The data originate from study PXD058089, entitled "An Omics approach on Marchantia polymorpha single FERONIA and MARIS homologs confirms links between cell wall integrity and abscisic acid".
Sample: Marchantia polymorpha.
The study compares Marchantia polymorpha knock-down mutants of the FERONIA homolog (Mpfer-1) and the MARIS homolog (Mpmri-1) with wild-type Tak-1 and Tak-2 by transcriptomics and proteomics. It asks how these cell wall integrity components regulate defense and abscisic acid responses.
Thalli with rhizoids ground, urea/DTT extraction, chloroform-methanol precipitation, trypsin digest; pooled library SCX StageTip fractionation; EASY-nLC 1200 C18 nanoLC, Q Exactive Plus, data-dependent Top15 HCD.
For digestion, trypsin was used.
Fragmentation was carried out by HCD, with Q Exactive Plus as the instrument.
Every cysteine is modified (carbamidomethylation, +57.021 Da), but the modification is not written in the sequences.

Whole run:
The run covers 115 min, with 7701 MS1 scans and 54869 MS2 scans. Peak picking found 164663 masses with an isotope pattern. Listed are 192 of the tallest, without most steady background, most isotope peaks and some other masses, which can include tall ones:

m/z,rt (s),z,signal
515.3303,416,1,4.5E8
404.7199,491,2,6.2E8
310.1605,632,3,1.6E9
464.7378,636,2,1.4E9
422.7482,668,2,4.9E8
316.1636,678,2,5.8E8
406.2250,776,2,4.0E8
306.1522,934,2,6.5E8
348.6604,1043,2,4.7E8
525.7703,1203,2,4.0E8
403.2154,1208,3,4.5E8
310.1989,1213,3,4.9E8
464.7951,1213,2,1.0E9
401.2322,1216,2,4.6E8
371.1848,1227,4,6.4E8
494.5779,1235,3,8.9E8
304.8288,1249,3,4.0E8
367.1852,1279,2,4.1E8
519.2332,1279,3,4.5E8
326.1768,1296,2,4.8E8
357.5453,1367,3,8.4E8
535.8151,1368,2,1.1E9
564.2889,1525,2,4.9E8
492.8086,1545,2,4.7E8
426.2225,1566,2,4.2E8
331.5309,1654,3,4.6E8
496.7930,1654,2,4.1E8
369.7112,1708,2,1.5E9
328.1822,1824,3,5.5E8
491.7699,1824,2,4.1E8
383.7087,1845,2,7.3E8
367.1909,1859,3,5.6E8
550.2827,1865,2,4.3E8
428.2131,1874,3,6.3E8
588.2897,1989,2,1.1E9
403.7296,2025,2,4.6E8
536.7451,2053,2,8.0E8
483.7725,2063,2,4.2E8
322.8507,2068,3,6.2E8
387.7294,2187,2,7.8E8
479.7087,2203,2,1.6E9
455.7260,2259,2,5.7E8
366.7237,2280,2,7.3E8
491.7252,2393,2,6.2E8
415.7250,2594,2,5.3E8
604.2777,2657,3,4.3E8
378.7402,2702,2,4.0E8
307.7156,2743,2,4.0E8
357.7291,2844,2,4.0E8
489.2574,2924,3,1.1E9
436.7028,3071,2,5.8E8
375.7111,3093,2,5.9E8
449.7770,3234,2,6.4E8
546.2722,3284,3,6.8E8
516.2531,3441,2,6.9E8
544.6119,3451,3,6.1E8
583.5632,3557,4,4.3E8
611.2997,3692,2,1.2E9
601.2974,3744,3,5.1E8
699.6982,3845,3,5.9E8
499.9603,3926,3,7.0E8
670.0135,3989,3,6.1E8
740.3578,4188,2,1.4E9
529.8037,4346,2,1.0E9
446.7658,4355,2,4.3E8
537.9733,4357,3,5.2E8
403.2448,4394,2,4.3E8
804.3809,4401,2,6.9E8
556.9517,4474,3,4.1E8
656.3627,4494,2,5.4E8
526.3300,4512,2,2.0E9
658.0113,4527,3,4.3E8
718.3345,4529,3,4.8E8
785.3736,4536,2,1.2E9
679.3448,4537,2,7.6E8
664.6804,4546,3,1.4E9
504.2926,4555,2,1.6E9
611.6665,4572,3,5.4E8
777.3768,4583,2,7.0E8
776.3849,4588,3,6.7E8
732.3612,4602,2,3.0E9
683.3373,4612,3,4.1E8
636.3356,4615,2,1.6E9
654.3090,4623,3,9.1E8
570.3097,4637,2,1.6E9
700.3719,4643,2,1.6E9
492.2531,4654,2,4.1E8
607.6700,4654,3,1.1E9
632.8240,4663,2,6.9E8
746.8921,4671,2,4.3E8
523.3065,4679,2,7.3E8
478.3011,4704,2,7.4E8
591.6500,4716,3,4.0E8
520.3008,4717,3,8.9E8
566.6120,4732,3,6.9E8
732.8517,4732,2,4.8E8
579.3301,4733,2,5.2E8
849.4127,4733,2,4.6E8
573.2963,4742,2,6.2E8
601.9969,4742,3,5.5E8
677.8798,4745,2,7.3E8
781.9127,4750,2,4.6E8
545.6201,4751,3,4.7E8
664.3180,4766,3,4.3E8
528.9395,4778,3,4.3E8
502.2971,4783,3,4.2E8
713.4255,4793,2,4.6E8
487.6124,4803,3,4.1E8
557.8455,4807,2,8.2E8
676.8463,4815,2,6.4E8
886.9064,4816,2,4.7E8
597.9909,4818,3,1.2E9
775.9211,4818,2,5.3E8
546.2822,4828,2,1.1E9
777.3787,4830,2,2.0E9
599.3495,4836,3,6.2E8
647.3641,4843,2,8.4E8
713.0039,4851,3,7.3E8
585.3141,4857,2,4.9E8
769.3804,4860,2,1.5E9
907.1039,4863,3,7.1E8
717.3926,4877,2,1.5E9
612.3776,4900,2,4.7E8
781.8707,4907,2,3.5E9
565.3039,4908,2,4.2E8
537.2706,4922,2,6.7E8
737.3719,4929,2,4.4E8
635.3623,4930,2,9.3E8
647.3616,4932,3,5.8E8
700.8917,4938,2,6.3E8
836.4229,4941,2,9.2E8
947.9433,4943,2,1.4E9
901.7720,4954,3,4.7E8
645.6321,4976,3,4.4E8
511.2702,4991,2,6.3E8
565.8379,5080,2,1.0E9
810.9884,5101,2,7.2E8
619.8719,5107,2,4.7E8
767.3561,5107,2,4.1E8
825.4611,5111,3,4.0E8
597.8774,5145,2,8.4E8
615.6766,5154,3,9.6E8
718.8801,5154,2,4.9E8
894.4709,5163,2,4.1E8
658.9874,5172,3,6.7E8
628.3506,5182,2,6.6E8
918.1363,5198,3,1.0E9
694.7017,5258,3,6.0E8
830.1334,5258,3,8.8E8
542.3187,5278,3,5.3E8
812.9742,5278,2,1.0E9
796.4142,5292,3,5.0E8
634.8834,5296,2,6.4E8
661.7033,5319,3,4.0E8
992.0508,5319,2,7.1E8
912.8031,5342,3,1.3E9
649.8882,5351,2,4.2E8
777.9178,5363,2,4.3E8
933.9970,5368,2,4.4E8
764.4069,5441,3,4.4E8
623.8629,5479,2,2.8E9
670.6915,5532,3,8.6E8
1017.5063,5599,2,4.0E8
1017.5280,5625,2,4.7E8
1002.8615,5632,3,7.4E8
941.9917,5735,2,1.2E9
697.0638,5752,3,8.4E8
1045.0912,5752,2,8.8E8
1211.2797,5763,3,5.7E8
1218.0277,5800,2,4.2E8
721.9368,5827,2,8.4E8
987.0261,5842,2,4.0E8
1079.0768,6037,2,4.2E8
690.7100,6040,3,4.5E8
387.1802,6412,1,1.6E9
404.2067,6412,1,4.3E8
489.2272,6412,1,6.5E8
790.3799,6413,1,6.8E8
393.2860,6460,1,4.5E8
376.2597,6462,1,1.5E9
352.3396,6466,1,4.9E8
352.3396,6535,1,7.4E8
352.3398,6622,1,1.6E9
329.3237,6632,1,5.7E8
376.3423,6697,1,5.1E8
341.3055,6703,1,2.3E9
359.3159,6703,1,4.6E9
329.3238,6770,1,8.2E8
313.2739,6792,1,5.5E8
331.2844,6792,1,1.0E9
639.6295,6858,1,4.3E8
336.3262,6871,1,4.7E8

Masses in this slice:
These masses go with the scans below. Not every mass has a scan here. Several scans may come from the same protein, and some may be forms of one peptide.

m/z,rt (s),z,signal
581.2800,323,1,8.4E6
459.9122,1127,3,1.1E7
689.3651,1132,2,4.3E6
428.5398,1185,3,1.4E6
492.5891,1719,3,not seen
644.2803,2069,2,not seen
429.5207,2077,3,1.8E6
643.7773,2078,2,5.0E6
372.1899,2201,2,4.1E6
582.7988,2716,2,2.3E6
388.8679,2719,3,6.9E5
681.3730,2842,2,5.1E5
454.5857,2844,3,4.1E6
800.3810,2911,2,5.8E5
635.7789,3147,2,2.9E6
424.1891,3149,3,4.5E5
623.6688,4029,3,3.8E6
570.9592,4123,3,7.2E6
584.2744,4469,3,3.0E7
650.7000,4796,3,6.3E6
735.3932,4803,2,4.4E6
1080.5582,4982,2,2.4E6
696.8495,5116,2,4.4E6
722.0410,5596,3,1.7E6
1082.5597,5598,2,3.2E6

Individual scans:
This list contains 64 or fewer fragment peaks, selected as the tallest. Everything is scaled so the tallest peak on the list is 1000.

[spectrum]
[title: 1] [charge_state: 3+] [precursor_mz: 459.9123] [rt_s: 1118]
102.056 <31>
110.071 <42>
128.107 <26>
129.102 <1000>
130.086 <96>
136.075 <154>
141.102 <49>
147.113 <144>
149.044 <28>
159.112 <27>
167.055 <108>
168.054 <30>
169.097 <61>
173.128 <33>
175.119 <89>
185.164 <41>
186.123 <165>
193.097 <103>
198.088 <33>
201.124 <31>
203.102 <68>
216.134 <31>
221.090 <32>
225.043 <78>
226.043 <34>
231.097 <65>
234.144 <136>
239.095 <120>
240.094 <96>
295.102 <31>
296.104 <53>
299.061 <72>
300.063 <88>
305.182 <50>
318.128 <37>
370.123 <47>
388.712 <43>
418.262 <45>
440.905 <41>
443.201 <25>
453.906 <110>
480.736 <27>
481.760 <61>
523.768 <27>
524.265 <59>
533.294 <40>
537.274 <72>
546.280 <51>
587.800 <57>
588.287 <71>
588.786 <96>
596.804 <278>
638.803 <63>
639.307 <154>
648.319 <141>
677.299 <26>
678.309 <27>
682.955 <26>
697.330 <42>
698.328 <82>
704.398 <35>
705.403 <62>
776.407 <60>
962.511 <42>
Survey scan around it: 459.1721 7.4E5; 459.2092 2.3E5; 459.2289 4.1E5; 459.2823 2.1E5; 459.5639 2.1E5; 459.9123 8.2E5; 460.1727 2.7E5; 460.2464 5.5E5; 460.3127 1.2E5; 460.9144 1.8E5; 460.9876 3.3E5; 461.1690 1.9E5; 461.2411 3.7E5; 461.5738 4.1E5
Matched peaks: immonium E 102.06; y1-18 129.10; y1-17 130.09; y1 147.11; b2-17 169.10; b2 186.12; y4-17^2+ 201.12; y2-18 216.13; y2 234.14; y3 305.18; internal TES 318.13; y7^2+ 388.71; y4 418.26; y12^3+ 440.91; parent-18^3+ 453.91; b9^2+ 480.74; y9^2+ 481.76; y5 533.29; b10^2+ 537.27; y10^2+ 546.28; y11-18^2+ 587.80; y11-17^2+ 588.29; y11-17^2+ isotope 588.79; y11^2+ 596.80; y6 648.32; y7 776.41; y9 962.51
Peptide: GKTESVKDDLASK, probability 99%
From: Uncharacterized protein (AXG93_684s1410, A0A176W8C0)

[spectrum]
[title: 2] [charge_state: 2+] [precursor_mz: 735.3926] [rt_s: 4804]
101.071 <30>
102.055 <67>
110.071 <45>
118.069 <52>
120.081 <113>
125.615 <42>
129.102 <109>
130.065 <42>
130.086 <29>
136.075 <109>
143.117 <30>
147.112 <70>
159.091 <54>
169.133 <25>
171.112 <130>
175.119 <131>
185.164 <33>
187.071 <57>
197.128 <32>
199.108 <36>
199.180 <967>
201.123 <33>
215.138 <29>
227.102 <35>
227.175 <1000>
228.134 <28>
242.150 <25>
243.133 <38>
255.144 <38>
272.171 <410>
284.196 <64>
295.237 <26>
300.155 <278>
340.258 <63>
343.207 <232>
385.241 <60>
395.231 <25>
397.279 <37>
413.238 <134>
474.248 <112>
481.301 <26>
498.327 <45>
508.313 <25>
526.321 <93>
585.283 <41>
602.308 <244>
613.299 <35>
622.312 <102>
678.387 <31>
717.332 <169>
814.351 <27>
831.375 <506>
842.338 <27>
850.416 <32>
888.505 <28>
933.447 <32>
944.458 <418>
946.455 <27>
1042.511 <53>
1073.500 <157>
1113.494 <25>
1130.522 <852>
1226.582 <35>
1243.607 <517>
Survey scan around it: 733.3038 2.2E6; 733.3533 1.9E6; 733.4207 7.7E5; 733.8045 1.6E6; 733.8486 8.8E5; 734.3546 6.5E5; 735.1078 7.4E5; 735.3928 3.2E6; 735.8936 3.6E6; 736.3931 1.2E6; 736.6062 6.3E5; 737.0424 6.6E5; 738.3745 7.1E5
Matched peaks: immonium Q 101.07; immonium E 102.06; internal LG-28 143.12; internal LG 171.11; y1 175.12; internal GE 187.07; a2 199.18; internal EL-28 215.14; b2 227.18; internal LN 228.13; internal EL 243.13; y2-17 255.14; y2 272.17; internal LLG 284.20; internal LGE 300.16; b3 340.26; y3 343.21; b4 397.28; internal LLGE 413.24; y4 474.25; a5 498.33; b5-18 508.31; b5 526.32; y5-17 585.28; y5 602.31; y11-18^2+ 613.30; y11^2+ 622.31; y6 717.33; y7-17 814.35; y7 831.38; y8 944.46; y9 1073.50; y10-17 1113.49; y10 1130.52; y11-17 1226.58; y11 1243.61
Peptide: LLLGELNDQMAPR, probability 99%
From: GPN-loop GTPase 3 (AXG93_1130s1650, A0A176VHV9)

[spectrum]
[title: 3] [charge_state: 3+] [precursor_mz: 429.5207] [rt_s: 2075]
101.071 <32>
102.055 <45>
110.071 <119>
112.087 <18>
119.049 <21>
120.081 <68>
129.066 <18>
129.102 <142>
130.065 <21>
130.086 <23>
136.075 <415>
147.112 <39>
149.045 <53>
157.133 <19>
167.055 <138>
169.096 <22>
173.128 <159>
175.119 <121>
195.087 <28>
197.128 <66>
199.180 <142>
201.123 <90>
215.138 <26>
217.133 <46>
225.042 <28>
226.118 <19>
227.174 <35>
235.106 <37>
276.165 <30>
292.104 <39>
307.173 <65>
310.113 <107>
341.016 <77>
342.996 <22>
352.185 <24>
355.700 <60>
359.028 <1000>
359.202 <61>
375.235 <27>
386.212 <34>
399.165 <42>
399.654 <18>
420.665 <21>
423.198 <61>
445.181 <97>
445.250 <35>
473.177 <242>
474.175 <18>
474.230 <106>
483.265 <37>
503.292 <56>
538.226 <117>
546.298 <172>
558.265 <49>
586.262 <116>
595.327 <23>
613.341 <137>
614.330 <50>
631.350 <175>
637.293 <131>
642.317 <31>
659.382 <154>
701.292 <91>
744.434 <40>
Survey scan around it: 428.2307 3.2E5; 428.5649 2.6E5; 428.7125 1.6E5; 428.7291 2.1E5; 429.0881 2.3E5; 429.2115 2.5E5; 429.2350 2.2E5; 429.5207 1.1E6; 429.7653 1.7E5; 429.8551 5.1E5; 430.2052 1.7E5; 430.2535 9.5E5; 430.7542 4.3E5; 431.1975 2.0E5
Matched peaks: immonium H 110.07; immonium R-17 112.09; immonium Y 136.08; y1 175.12; b2 195.09; y2 276.17; b3-18 292.10; b3 310.11; y3-64 359.20; y3 423.20; a4 445.18; b4 473.18; y4-64 474.23; y4 538.23; a5 558.27; b5 586.26; y5-64 637.29; y5 701.29
Peptide: HGDYLYDM[Oxidation]TR, probability 99%
From: Inosine/uridine-preferring nucleoside hydrolase domain-containing protein (AXG93_3296s1080, A0A176WJZ9)

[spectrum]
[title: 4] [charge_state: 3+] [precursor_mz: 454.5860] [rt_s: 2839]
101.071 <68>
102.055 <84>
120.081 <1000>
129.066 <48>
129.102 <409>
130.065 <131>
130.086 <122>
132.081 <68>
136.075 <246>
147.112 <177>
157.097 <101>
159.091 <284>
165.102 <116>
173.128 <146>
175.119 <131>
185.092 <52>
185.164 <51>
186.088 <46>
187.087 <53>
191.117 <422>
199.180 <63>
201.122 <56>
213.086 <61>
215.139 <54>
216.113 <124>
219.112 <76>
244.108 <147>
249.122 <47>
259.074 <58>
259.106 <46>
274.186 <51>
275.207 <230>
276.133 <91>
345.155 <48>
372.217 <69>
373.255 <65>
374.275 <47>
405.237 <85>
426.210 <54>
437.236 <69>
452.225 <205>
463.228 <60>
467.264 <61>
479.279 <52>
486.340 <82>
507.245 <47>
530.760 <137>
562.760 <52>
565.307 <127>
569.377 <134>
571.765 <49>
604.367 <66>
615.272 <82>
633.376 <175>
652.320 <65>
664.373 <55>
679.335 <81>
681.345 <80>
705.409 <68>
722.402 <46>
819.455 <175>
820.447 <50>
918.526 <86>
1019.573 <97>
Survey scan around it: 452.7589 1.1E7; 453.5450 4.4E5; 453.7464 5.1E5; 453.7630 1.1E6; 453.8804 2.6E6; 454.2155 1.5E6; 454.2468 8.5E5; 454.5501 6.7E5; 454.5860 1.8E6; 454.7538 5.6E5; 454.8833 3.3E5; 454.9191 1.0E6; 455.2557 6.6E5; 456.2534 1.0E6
Matched peaks: immonium E 102.06; a2 129.10; y1-17 130.09; y1 147.11; b2 157.10; immonium W 159.09; y2 275.21; internal GWT 345.16; y3 374.28; b4-18 426.21; y5 604.37; y6 705.41; y7 819.46; y8 918.53; y9 1019.57
Peptide: VGWTVNTTEVKK, probability 99%
From: Inosine/uridine-preferring nucleoside hydrolase domain-containing protein (AXG93_3296s1080, A0A176WJZ9)

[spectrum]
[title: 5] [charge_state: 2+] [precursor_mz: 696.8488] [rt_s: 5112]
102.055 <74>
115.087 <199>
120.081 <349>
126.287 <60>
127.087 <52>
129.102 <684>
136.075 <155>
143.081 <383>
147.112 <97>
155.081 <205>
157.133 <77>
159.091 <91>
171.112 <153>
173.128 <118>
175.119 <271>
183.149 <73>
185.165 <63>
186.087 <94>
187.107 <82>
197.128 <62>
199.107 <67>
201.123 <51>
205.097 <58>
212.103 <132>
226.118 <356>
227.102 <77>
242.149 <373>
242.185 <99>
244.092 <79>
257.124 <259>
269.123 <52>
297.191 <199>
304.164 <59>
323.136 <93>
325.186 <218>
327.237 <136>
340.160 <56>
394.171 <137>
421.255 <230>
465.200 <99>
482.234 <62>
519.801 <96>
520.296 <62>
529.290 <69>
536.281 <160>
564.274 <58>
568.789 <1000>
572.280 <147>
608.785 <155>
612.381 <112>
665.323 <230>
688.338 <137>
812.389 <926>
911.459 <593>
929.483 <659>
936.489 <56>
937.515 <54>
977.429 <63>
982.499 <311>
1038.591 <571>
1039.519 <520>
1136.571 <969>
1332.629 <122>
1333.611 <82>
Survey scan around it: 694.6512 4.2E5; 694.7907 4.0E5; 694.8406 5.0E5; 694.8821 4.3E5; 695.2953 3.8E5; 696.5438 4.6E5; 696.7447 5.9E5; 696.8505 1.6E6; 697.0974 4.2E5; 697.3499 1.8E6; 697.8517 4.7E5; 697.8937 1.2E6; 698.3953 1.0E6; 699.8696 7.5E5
Matched peaks: immonium E 102.06; a2 115.09; immonium F 120.08; internal PG-28 127.09; b2 143.08; internal PG 155.08; internal AV 171.11; y1 175.12; internal AN 186.09; internal NP 212.10; internal PGA 226.12; b3 257.12; internal NPG 269.12; internal PGAV 325.19; internal ANPG 340.16; b5-17 394.17; y3 421.26; b6 482.23; y4 536.28; b7-17 564.27; y10^2+ 568.79; y5 665.32; parent-17^2+ 688.34; y6 812.39; y7 911.46; y8 982.50; y9 1039.52; y10 1136.57
Peptide: AANPGAVFEDFVR, probability 99%
From: Rab3 GTPase-activating protein catalytic subunit (AXG93_2016s1320, A0A176VVE6)

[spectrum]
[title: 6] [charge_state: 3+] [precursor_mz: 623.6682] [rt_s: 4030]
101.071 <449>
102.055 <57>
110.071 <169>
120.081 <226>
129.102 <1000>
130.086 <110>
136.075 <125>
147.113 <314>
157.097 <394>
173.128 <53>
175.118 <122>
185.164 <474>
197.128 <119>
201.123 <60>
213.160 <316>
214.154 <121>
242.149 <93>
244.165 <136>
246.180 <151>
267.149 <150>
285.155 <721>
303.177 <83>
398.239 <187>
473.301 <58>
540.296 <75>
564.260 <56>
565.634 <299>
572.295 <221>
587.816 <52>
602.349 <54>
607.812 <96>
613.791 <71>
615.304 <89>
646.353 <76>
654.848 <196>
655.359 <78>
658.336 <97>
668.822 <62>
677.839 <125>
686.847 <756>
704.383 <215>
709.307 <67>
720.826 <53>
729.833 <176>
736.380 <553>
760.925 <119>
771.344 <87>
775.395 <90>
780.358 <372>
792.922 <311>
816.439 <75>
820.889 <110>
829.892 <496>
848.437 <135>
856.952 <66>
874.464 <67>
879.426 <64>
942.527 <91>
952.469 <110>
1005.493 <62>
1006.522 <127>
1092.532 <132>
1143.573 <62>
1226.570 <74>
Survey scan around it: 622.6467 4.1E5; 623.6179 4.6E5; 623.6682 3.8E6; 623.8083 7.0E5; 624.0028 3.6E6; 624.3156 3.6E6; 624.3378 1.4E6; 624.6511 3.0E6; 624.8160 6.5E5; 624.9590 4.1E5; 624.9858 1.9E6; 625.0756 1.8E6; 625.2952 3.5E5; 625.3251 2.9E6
Matched peaks: immonium Q 101.07; immonium E 102.06; immonium H 110.07; a2 129.10; y1-17 130.09; y1 147.11; b2 157.10; internal TV-28 173.13; internal LV-28 185.16; internal TV 201.12; internal LV 213.16; internal QL-28 214.15; internal QL 242.15; y2 246.18; b3 285.16; b4 398.24; y10-64^2+ 540.30; y10^2+ 572.30; y5 602.35; y11^2+ 607.81; y13-64^2+ 654.85; y12^2+ 658.34; y13-18^2+ 677.84; y13^2+ 686.85; y14-64^2+ 704.38; y14^2+ 736.38; y15-64^2+ 760.93; y15^2+ 792.92; y16-17^2+ 848.44; y16^2+ 856.95; y9-64 942.53; y9 1006.52; y10 1143.57
Peptide: GVQLVGTAHGM[Oxidation]TVENLVK, probability 99%
From: AAA+ ATPase domain-containing protein (Mp_5g22990, A0AAF6BLB7)

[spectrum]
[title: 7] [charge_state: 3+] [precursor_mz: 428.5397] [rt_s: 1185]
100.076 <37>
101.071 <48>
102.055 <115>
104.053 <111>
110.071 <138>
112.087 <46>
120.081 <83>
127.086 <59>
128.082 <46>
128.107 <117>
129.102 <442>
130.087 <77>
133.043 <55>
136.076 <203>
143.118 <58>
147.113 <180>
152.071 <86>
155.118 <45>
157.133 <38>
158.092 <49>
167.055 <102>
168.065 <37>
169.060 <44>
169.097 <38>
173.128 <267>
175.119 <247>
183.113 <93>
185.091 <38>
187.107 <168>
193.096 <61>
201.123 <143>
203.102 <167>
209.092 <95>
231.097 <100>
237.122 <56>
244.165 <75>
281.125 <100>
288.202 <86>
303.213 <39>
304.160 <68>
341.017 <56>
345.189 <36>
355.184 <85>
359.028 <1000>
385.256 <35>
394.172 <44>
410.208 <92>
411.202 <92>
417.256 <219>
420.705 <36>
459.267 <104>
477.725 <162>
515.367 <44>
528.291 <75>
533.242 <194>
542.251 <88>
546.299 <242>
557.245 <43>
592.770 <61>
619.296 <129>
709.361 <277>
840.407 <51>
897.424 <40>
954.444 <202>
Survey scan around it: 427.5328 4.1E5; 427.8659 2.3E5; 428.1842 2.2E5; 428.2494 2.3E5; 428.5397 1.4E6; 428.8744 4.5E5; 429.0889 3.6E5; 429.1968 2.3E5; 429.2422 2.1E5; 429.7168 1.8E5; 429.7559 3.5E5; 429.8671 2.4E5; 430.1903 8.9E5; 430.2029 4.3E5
Matched peaks: immonium E 102.06; immonium M 104.05; immonium R-17 112.09; immonium Y 136.08; y1-17 158.09; a2 173.13; y1 175.12; b2-18 183.11; b2 201.12; y2 303.21; y6^2+ 355.18; y4 417.26; y7^2+ 420.71; y9^2+ 477.73; y5-18 528.29; y10-18^2+ 533.24; y10^2+ 542.25; y5 546.30; y11^2+ 592.77; y6 709.36; y7 840.41; y8 897.42; y9 954.44
Peptide: VTEGGMYEGGKR, probability 99%
From: AAA+ ATPase domain-containing protein (Mp_5g22990, A0AAF6BLB7)

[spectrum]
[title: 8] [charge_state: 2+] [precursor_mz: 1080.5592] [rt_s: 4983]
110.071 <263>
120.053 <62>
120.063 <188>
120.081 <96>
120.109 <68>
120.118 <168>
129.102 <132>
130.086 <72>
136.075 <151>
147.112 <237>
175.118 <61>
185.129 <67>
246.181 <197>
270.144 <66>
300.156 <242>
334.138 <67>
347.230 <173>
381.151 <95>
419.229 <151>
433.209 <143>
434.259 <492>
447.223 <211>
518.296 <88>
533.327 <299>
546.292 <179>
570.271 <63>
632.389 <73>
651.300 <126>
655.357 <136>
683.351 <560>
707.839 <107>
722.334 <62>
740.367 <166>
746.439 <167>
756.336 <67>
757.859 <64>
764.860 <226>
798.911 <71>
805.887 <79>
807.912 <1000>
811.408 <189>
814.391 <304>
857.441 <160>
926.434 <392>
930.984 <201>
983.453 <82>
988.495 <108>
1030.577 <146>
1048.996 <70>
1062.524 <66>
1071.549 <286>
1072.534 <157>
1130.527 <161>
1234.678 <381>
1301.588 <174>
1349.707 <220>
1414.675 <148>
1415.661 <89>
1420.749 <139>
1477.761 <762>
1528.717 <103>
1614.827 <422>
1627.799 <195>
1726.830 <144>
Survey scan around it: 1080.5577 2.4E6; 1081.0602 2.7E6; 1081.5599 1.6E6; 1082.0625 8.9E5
Matched peaks: immonium H 110.07; immonium F 120.08; y1-18 129.10; y1-17 130.09; y1 147.11; b2 185.13; y2 246.18; b3 300.16; internal ADF 334.14; y3 347.23; internal HGAD 381.15; a4 419.23; internal ADFV 433.21; y4 434.26; b4 447.22; a5 518.30; y5 533.33; b5 546.29; y6 632.39; b13^2+ 651.30; a6 655.36; b6 683.35; b14^2+ 707.84; b7 740.37; y7 746.44; b15^2+ 764.86; y16-18^2+ 798.91; b16-17^2+ 805.89; y16^2+ 807.91; b8 811.41; b16^2+ 814.39; y17^2+ 857.44; b9 926.43; y18^2+ 930.98; b10 983.45; y19^2+ 988.50; y10 1030.58; parent-18^2+ 1071.55; b11 1130.53; y12 1234.68; b13 1301.59; y13 1349.71; b14 1414.68; y14 1420.75; y15 1477.76; b15 1528.72; y16 1614.83; b16 1627.80; b17 1726.83
Peptide: IADFVHGADGFGNINVVSTVK, probability 99%
From: Inosine/uridine-preferring nucleoside hydrolase domain-containing protein (AXG93_3296s1080, A0A176WJZ9)

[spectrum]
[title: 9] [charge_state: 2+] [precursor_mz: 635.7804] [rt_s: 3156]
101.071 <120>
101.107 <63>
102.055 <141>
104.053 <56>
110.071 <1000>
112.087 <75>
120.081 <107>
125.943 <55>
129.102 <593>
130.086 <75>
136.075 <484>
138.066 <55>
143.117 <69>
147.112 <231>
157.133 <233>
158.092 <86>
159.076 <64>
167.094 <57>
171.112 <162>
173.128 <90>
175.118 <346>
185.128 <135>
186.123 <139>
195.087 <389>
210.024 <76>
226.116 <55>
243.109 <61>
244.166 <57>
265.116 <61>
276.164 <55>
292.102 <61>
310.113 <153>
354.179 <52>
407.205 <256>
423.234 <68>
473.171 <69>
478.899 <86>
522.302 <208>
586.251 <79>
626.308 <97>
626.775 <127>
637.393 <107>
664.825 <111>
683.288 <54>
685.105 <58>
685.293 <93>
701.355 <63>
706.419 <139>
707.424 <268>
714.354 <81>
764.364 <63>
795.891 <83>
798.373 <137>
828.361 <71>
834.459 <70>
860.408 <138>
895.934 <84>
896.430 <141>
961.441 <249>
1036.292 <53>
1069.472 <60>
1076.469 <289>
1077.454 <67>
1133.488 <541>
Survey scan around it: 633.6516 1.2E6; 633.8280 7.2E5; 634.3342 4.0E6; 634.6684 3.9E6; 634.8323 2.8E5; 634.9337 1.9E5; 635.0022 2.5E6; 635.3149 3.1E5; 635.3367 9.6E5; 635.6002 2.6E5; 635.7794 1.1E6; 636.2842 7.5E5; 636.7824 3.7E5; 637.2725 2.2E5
Against scan 3, the neutral mass is about 15.99 Da lighter. Shared peaks include scan 3's b2, b3, b4, b5, y1 and y2. Moved by the same mass: that scan's y3 to 407.21, y5 to 685.29.
Matched peaks: immonium M 104.05; immonium H 110.07; immonium R-17 112.09; immonium Y 136.08; y1-17 158.09; a2 167.09; y1 175.12; b2 195.09; y2 276.16; b3-18 292.10; b3 310.11; y3 407.21; b4 473.17; b5 586.25; parent-18^2+ 626.78; y5 685.29; y6 798.37; y7 961.44; y8 1076.47; y9 1133.49
Peptide: HGDYLYDMTR, probability 99%
From: Inosine/uridine-preferring nucleoside hydrolase domain-containing protein (AXG93_3296s1080, A0A176WJZ9)

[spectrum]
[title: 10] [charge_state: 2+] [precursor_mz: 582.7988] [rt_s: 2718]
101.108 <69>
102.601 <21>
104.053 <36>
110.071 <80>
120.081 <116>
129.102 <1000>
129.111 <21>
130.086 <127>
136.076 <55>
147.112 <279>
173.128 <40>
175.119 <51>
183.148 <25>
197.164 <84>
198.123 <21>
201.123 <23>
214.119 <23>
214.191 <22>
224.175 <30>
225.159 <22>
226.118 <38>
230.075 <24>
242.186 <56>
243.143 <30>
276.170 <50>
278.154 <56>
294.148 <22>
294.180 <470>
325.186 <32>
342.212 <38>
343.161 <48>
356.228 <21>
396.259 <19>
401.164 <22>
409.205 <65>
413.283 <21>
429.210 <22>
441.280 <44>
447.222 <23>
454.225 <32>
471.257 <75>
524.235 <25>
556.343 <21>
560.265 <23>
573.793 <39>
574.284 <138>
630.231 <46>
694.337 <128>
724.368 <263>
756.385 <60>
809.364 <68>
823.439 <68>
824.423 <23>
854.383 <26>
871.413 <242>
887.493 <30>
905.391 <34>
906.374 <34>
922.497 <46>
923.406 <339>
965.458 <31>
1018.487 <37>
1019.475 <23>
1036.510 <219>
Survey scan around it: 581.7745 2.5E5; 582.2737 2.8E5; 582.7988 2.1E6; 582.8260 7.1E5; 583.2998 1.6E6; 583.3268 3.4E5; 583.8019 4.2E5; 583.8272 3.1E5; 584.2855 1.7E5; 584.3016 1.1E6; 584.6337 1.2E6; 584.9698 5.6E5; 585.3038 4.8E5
Matched peaks: a1 101.11; immonium F 120.08; y1-18 129.10; y1-17 130.09; y1 147.11; a2 214.19; b2-18 224.18; b2-17 225.16; internal ND 230.08; b2 242.19; y2-18 276.17; y2 294.18; internal IND 343.16; b3 356.23; internal DLGD 401.16; y3 409.21; b4-17 454.23; b4 471.26; y4 524.24; parent-18^2+ 573.79; parent-17^2+ 574.28; y6 694.34; b7 756.39; y7 809.36; b8-17 854.38; b8 871.41; y8-18 905.39; y8-17 906.37; y8 923.41; b9 1018.49; y9-17 1019.48
Peptide: KINDLGDDFK, probability 99%
From: Uncharacterized protein (AXG93_684s1410, A0A176W8C0)
Likely interfering peptide: KNVVPYSVMK, charge 2, m/z 582.82; its peaks: b2 243.14; y2 278.15; b3 342.21; b4 441.28; y6 724.37; y7 823.44; b8 887.49

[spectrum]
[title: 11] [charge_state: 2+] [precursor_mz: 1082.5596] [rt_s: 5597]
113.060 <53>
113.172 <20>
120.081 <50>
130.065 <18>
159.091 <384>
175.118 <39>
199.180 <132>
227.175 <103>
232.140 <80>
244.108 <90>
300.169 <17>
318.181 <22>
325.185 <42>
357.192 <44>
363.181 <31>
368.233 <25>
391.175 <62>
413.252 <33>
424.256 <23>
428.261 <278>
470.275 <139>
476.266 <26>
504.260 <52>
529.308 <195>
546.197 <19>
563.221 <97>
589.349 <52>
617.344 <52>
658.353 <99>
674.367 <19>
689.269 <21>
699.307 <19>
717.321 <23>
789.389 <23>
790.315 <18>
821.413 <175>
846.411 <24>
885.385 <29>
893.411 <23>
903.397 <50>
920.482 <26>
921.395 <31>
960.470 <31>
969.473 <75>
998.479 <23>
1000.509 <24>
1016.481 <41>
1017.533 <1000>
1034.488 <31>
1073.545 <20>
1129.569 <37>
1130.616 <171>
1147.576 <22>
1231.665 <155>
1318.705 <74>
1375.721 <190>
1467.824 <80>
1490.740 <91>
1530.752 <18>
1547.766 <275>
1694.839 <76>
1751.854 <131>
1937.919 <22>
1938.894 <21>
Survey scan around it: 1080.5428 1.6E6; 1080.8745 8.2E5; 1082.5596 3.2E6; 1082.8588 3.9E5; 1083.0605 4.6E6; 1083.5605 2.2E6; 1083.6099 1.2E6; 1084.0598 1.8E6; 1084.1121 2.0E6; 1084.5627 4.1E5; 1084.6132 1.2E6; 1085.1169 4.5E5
Matched peaks: immonium F 120.08; immonium W 159.09; y1 175.12; a2 199.18; b2 227.18; y2 232.14; internal WG 244.11; internal IW 300.17; internal IWG 357.19; internal WGF 391.18; b3 413.25; y4 428.26; b4 470.28; internal IWGF 504.26; y5 529.31; a5 589.35; b5 617.34; y6 658.35; b6 674.37; b7 789.39; y7 821.41; b8 846.41; y8 920.48; y18-18^2+ 960.47; y18^2+ 969.47; y9-17 1000.51; b10-18 1016.48; y9 1017.53; b10 1034.49; parent-18^2+ 1073.55; b11-18 1129.57; y10 1130.62; b11 1147.58; y11 1231.67; y12 1318.71; y13 1375.72; y14 1490.74; y15-17 1530.75; y15 1547.77; y16 1694.84; y17 1751.85; y18 1937.92
Peptide: LIWGFGDGSTLPVYETPVGR, probability 99%
From: cyanoalanine nitrilase (AXG93_2415s1210, A0A176VW71)

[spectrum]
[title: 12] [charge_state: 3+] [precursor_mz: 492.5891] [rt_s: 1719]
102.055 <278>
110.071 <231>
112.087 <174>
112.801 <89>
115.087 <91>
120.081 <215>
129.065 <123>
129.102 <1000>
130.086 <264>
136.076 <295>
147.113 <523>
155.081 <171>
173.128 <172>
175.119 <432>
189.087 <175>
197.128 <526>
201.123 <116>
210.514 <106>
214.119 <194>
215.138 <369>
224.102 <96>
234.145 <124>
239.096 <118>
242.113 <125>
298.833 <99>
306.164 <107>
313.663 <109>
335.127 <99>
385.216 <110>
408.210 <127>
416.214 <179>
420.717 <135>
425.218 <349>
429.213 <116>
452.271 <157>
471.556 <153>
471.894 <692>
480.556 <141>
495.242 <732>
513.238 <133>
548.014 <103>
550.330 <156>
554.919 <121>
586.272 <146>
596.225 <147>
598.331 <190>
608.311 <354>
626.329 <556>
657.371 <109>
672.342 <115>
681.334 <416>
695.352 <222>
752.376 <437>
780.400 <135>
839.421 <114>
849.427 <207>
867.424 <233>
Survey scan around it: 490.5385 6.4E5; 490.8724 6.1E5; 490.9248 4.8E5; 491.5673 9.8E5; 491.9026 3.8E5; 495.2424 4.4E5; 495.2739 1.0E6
Matched peaks: -
Peptide: not identified

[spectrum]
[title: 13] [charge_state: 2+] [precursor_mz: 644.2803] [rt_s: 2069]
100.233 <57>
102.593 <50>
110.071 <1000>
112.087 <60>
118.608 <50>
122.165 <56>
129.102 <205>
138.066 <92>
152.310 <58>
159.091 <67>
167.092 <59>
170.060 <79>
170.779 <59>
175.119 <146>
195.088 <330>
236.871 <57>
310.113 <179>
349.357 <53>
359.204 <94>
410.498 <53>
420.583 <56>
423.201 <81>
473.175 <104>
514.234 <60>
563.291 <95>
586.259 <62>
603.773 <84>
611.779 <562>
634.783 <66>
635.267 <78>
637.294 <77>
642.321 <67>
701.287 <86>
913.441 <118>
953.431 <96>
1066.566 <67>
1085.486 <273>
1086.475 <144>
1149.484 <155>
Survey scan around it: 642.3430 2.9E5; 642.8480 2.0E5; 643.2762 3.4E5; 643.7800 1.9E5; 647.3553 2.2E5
Matched peaks: immonium H 110.07; immonium R-17 112.09; a2 167.09; y1 175.12; b2 195.09; b3 310.11; y3-64 359.20; y3 423.20; b4 473.18; b5 586.26; parent-64^2+ 611.78; parent-17^2+ 635.27; y5-64 637.29; y5 701.29; y7-64 913.44; y9-64 1085.49; y9 1149.48
Peptide: HGDYLYDM[Oxidation]TR via the M+1 peak, probability 99%
From: Inosine/uridine-preferring nucleoside hydrolase domain-containing protein (AXG93_3296s1080, A0A176WJZ9)

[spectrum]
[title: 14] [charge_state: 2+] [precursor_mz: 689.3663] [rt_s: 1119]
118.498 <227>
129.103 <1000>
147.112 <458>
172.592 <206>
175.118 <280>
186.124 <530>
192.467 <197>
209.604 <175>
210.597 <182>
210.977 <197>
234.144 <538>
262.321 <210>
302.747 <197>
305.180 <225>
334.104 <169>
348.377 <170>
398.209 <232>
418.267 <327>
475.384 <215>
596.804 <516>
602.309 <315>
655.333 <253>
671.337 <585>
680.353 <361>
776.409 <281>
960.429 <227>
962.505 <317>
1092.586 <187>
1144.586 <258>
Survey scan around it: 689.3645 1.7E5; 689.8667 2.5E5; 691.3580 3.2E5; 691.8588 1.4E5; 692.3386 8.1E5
Same neutral mass as scan 1, at another charge and at about the same time. The peaks in common include scan 1's b2, y1, y2, y3, y4, y7, y9 and y11^2+.
Matched peaks: y1-18 129.10; y1 147.11; b2 186.12; y2 234.14; y3 305.18; b4-18 398.21; y4 418.27; y11^2+ 596.80; b6 602.31; parent-18^2+ 680.35; y7 776.41; y9 962.51; b11 1144.59
Peptide: GKTESVKDDLASK, probability 99%
From: Uncharacterized protein (AXG93_684s1410, A0A176W8C0)

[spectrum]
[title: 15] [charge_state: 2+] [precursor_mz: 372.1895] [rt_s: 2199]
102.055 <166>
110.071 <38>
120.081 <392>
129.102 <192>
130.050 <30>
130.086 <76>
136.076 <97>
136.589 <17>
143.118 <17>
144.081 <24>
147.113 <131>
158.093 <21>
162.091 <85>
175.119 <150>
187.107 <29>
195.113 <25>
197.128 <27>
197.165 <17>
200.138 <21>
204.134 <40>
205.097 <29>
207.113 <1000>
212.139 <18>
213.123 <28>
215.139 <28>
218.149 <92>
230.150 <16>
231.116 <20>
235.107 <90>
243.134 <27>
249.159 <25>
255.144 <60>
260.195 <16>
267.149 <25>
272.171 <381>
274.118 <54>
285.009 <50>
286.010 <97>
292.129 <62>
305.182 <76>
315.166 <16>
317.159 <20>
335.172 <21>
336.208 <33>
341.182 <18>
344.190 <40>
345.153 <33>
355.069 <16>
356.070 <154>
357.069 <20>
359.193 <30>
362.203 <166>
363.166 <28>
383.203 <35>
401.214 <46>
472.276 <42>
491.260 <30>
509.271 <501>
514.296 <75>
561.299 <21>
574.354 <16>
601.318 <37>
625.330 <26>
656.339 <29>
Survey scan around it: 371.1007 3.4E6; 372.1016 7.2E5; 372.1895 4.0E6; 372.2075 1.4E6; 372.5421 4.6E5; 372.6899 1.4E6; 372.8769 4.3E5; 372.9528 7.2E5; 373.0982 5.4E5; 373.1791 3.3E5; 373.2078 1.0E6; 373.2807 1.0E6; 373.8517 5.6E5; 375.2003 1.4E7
Matched peaks: immonium F 120.08; y1-18 129.10; y1-17 130.09; y1 147.11; y2-18 200.14; internal FG 205.10; a2 207.11; y2 218.15; b2 235.11; internal FGS-18 274.12; internal FGS 292.13; y3 305.18; y4-18 344.19; y4 362.20; internal FGSA 363.17; y5-18 491.26; y5 509.27; y6 656.34
Peptide: SFFGSAK, probability 99%
From: Uncharacterized protein (AXG93_684s1410, A0A176W8C0)
Likely interfering peptide: KTELELEPR, charge 3, m/z 372.21; its peaks: y1 175.12; b2 230.15; y2 272.17; b3 359.19; y3 401.21; b4 472.28; y4 514.30; b5 601.32

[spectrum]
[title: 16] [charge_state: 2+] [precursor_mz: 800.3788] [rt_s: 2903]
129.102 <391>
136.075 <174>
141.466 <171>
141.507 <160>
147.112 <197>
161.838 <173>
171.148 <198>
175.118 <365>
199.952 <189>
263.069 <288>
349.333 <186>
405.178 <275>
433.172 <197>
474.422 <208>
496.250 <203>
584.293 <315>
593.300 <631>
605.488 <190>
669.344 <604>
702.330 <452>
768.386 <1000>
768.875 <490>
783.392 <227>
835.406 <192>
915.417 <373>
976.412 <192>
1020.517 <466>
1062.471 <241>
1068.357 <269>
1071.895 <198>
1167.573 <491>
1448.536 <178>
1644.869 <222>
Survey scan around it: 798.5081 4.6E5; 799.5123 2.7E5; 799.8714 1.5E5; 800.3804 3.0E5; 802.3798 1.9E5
Matched peaks: immonium Y 136.08; y1 175.12; b2 263.07; a4 405.18; b4 433.17; y4 496.25; y10^2+ 584.29; y5 593.30; y12^2+ 669.34; y9 1020.52; y10 1167.57
Peptide: M[Oxidation]DGIFGQNKPYTGR, probability 70%
From: Uncharacterized protein (AXG93_684s1410, A0A176W8C0), if the peptide is right

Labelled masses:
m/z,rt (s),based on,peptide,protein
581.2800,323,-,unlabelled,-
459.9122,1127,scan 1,GKTESVKDDLASK,Uncharacterized protein (A0A176W8C0)
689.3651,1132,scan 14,GKTESVKDDLASK,Uncharacterized protein (A0A176W8C0)
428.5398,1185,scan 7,VTEGGMYEGGKR,AAA+ ATPase domain-containing protein (A0AAF6BLB7)
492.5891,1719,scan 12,unlabelled,-
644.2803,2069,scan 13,HGDYLYDM[Oxidation]TR via the M+1 peak,Inosine/uridine-preferring nucleoside hydrolase domain-containing protein (A0A176WJZ9)
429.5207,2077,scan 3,HGDYLYDM[Oxidation]TR,Inosine/uridine-preferring nucleoside hydrolase domain-containing protein (A0A176WJZ9)
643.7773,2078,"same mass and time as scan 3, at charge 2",HGDYLYDM[Oxidation]TR,Inosine/uridine-preferring nucleoside hydrolase domain-containing protein (A0A176WJZ9)
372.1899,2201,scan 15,SFFGSAK,Uncharacterized protein (A0A176W8C0)
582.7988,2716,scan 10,KINDLGDDFK,Uncharacterized protein (A0A176W8C0)
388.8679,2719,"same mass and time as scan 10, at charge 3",KINDLGDDFK,Uncharacterized protein (A0A176W8C0)
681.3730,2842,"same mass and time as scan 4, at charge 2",VGWTVNTTEVKK,Inosine/uridine-preferring nucleoside hydrolase domain-containing protein (A0A176WJZ9)
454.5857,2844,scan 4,VGWTVNTTEVKK,Inosine/uridine-preferring nucleoside hydrolase domain-containing protein (A0A176WJZ9)
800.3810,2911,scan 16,M[Oxidation]DGIFGQNKPYTGR (uncertain),"Uncharacterized protein (A0A176W8C0), if the peptide is right"
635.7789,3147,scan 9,HGDYLYDMTR,Inosine/uridine-preferring nucleoside hydrolase domain-containing protein (A0A176WJZ9)
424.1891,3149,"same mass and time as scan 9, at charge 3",HGDYLYDMTR,Inosine/uridine-preferring nucleoside hydrolase domain-containing protein (A0A176WJZ9)
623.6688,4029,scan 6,GVQLVGTAHGM[Oxidation]TVENLVK,AAA+ ATPase domain-containing protein (A0AAF6BLB7)
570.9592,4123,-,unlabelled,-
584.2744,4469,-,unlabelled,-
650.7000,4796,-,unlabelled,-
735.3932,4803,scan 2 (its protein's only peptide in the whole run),LLLGELNDQMAPR,GPN-loop GTPase 3 (A0A176VHV9) (rests on one peptide)
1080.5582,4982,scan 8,IADFVHGADGFGNINVVSTVK,Inosine/uridine-preferring nucleoside hydrolase domain-containing protein (A0A176WJZ9)
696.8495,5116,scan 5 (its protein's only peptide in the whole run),AANPGAVFEDFVR,Rab3 GTPase-activating protein catalytic subunit (A0A176VVE6) (rests on one peptide)
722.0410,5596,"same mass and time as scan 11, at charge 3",LIWGFGDGSTLPVYETPVGR,cyanoalanine nitrilase (A0A176VW71)
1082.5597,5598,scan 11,LIWGFGDGSTLPVYETPVGR,cyanoalanine nitrilase (A0A176VW71)

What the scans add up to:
- Scans 1, 10, 14 and 15: 3 peptides of Uncharacterized protein (AXG93_684s1410, A0A176W8C0). These scans cover residues 231-240, 291-303 and 333-339 of its 581 residues. Scan 16 may belong here too.
- Scans 3, 4, 8, 9 and 13: 3 peptides of Inosine/uridine-preferring nucleoside hydrolase domain-containing protein (AXG93_3296s1080, A0A176WJZ9). These scans cover residues 61-81, 200-209 and 283-294 of its 303 residues.
- Scans 6 and 7: 2 peptides of AAA+ ATPase domain-containing protein (Mp_5g22990, A0AAF6BLB7). These scans cover residues 370-387 and 712-723 of its 746 residues.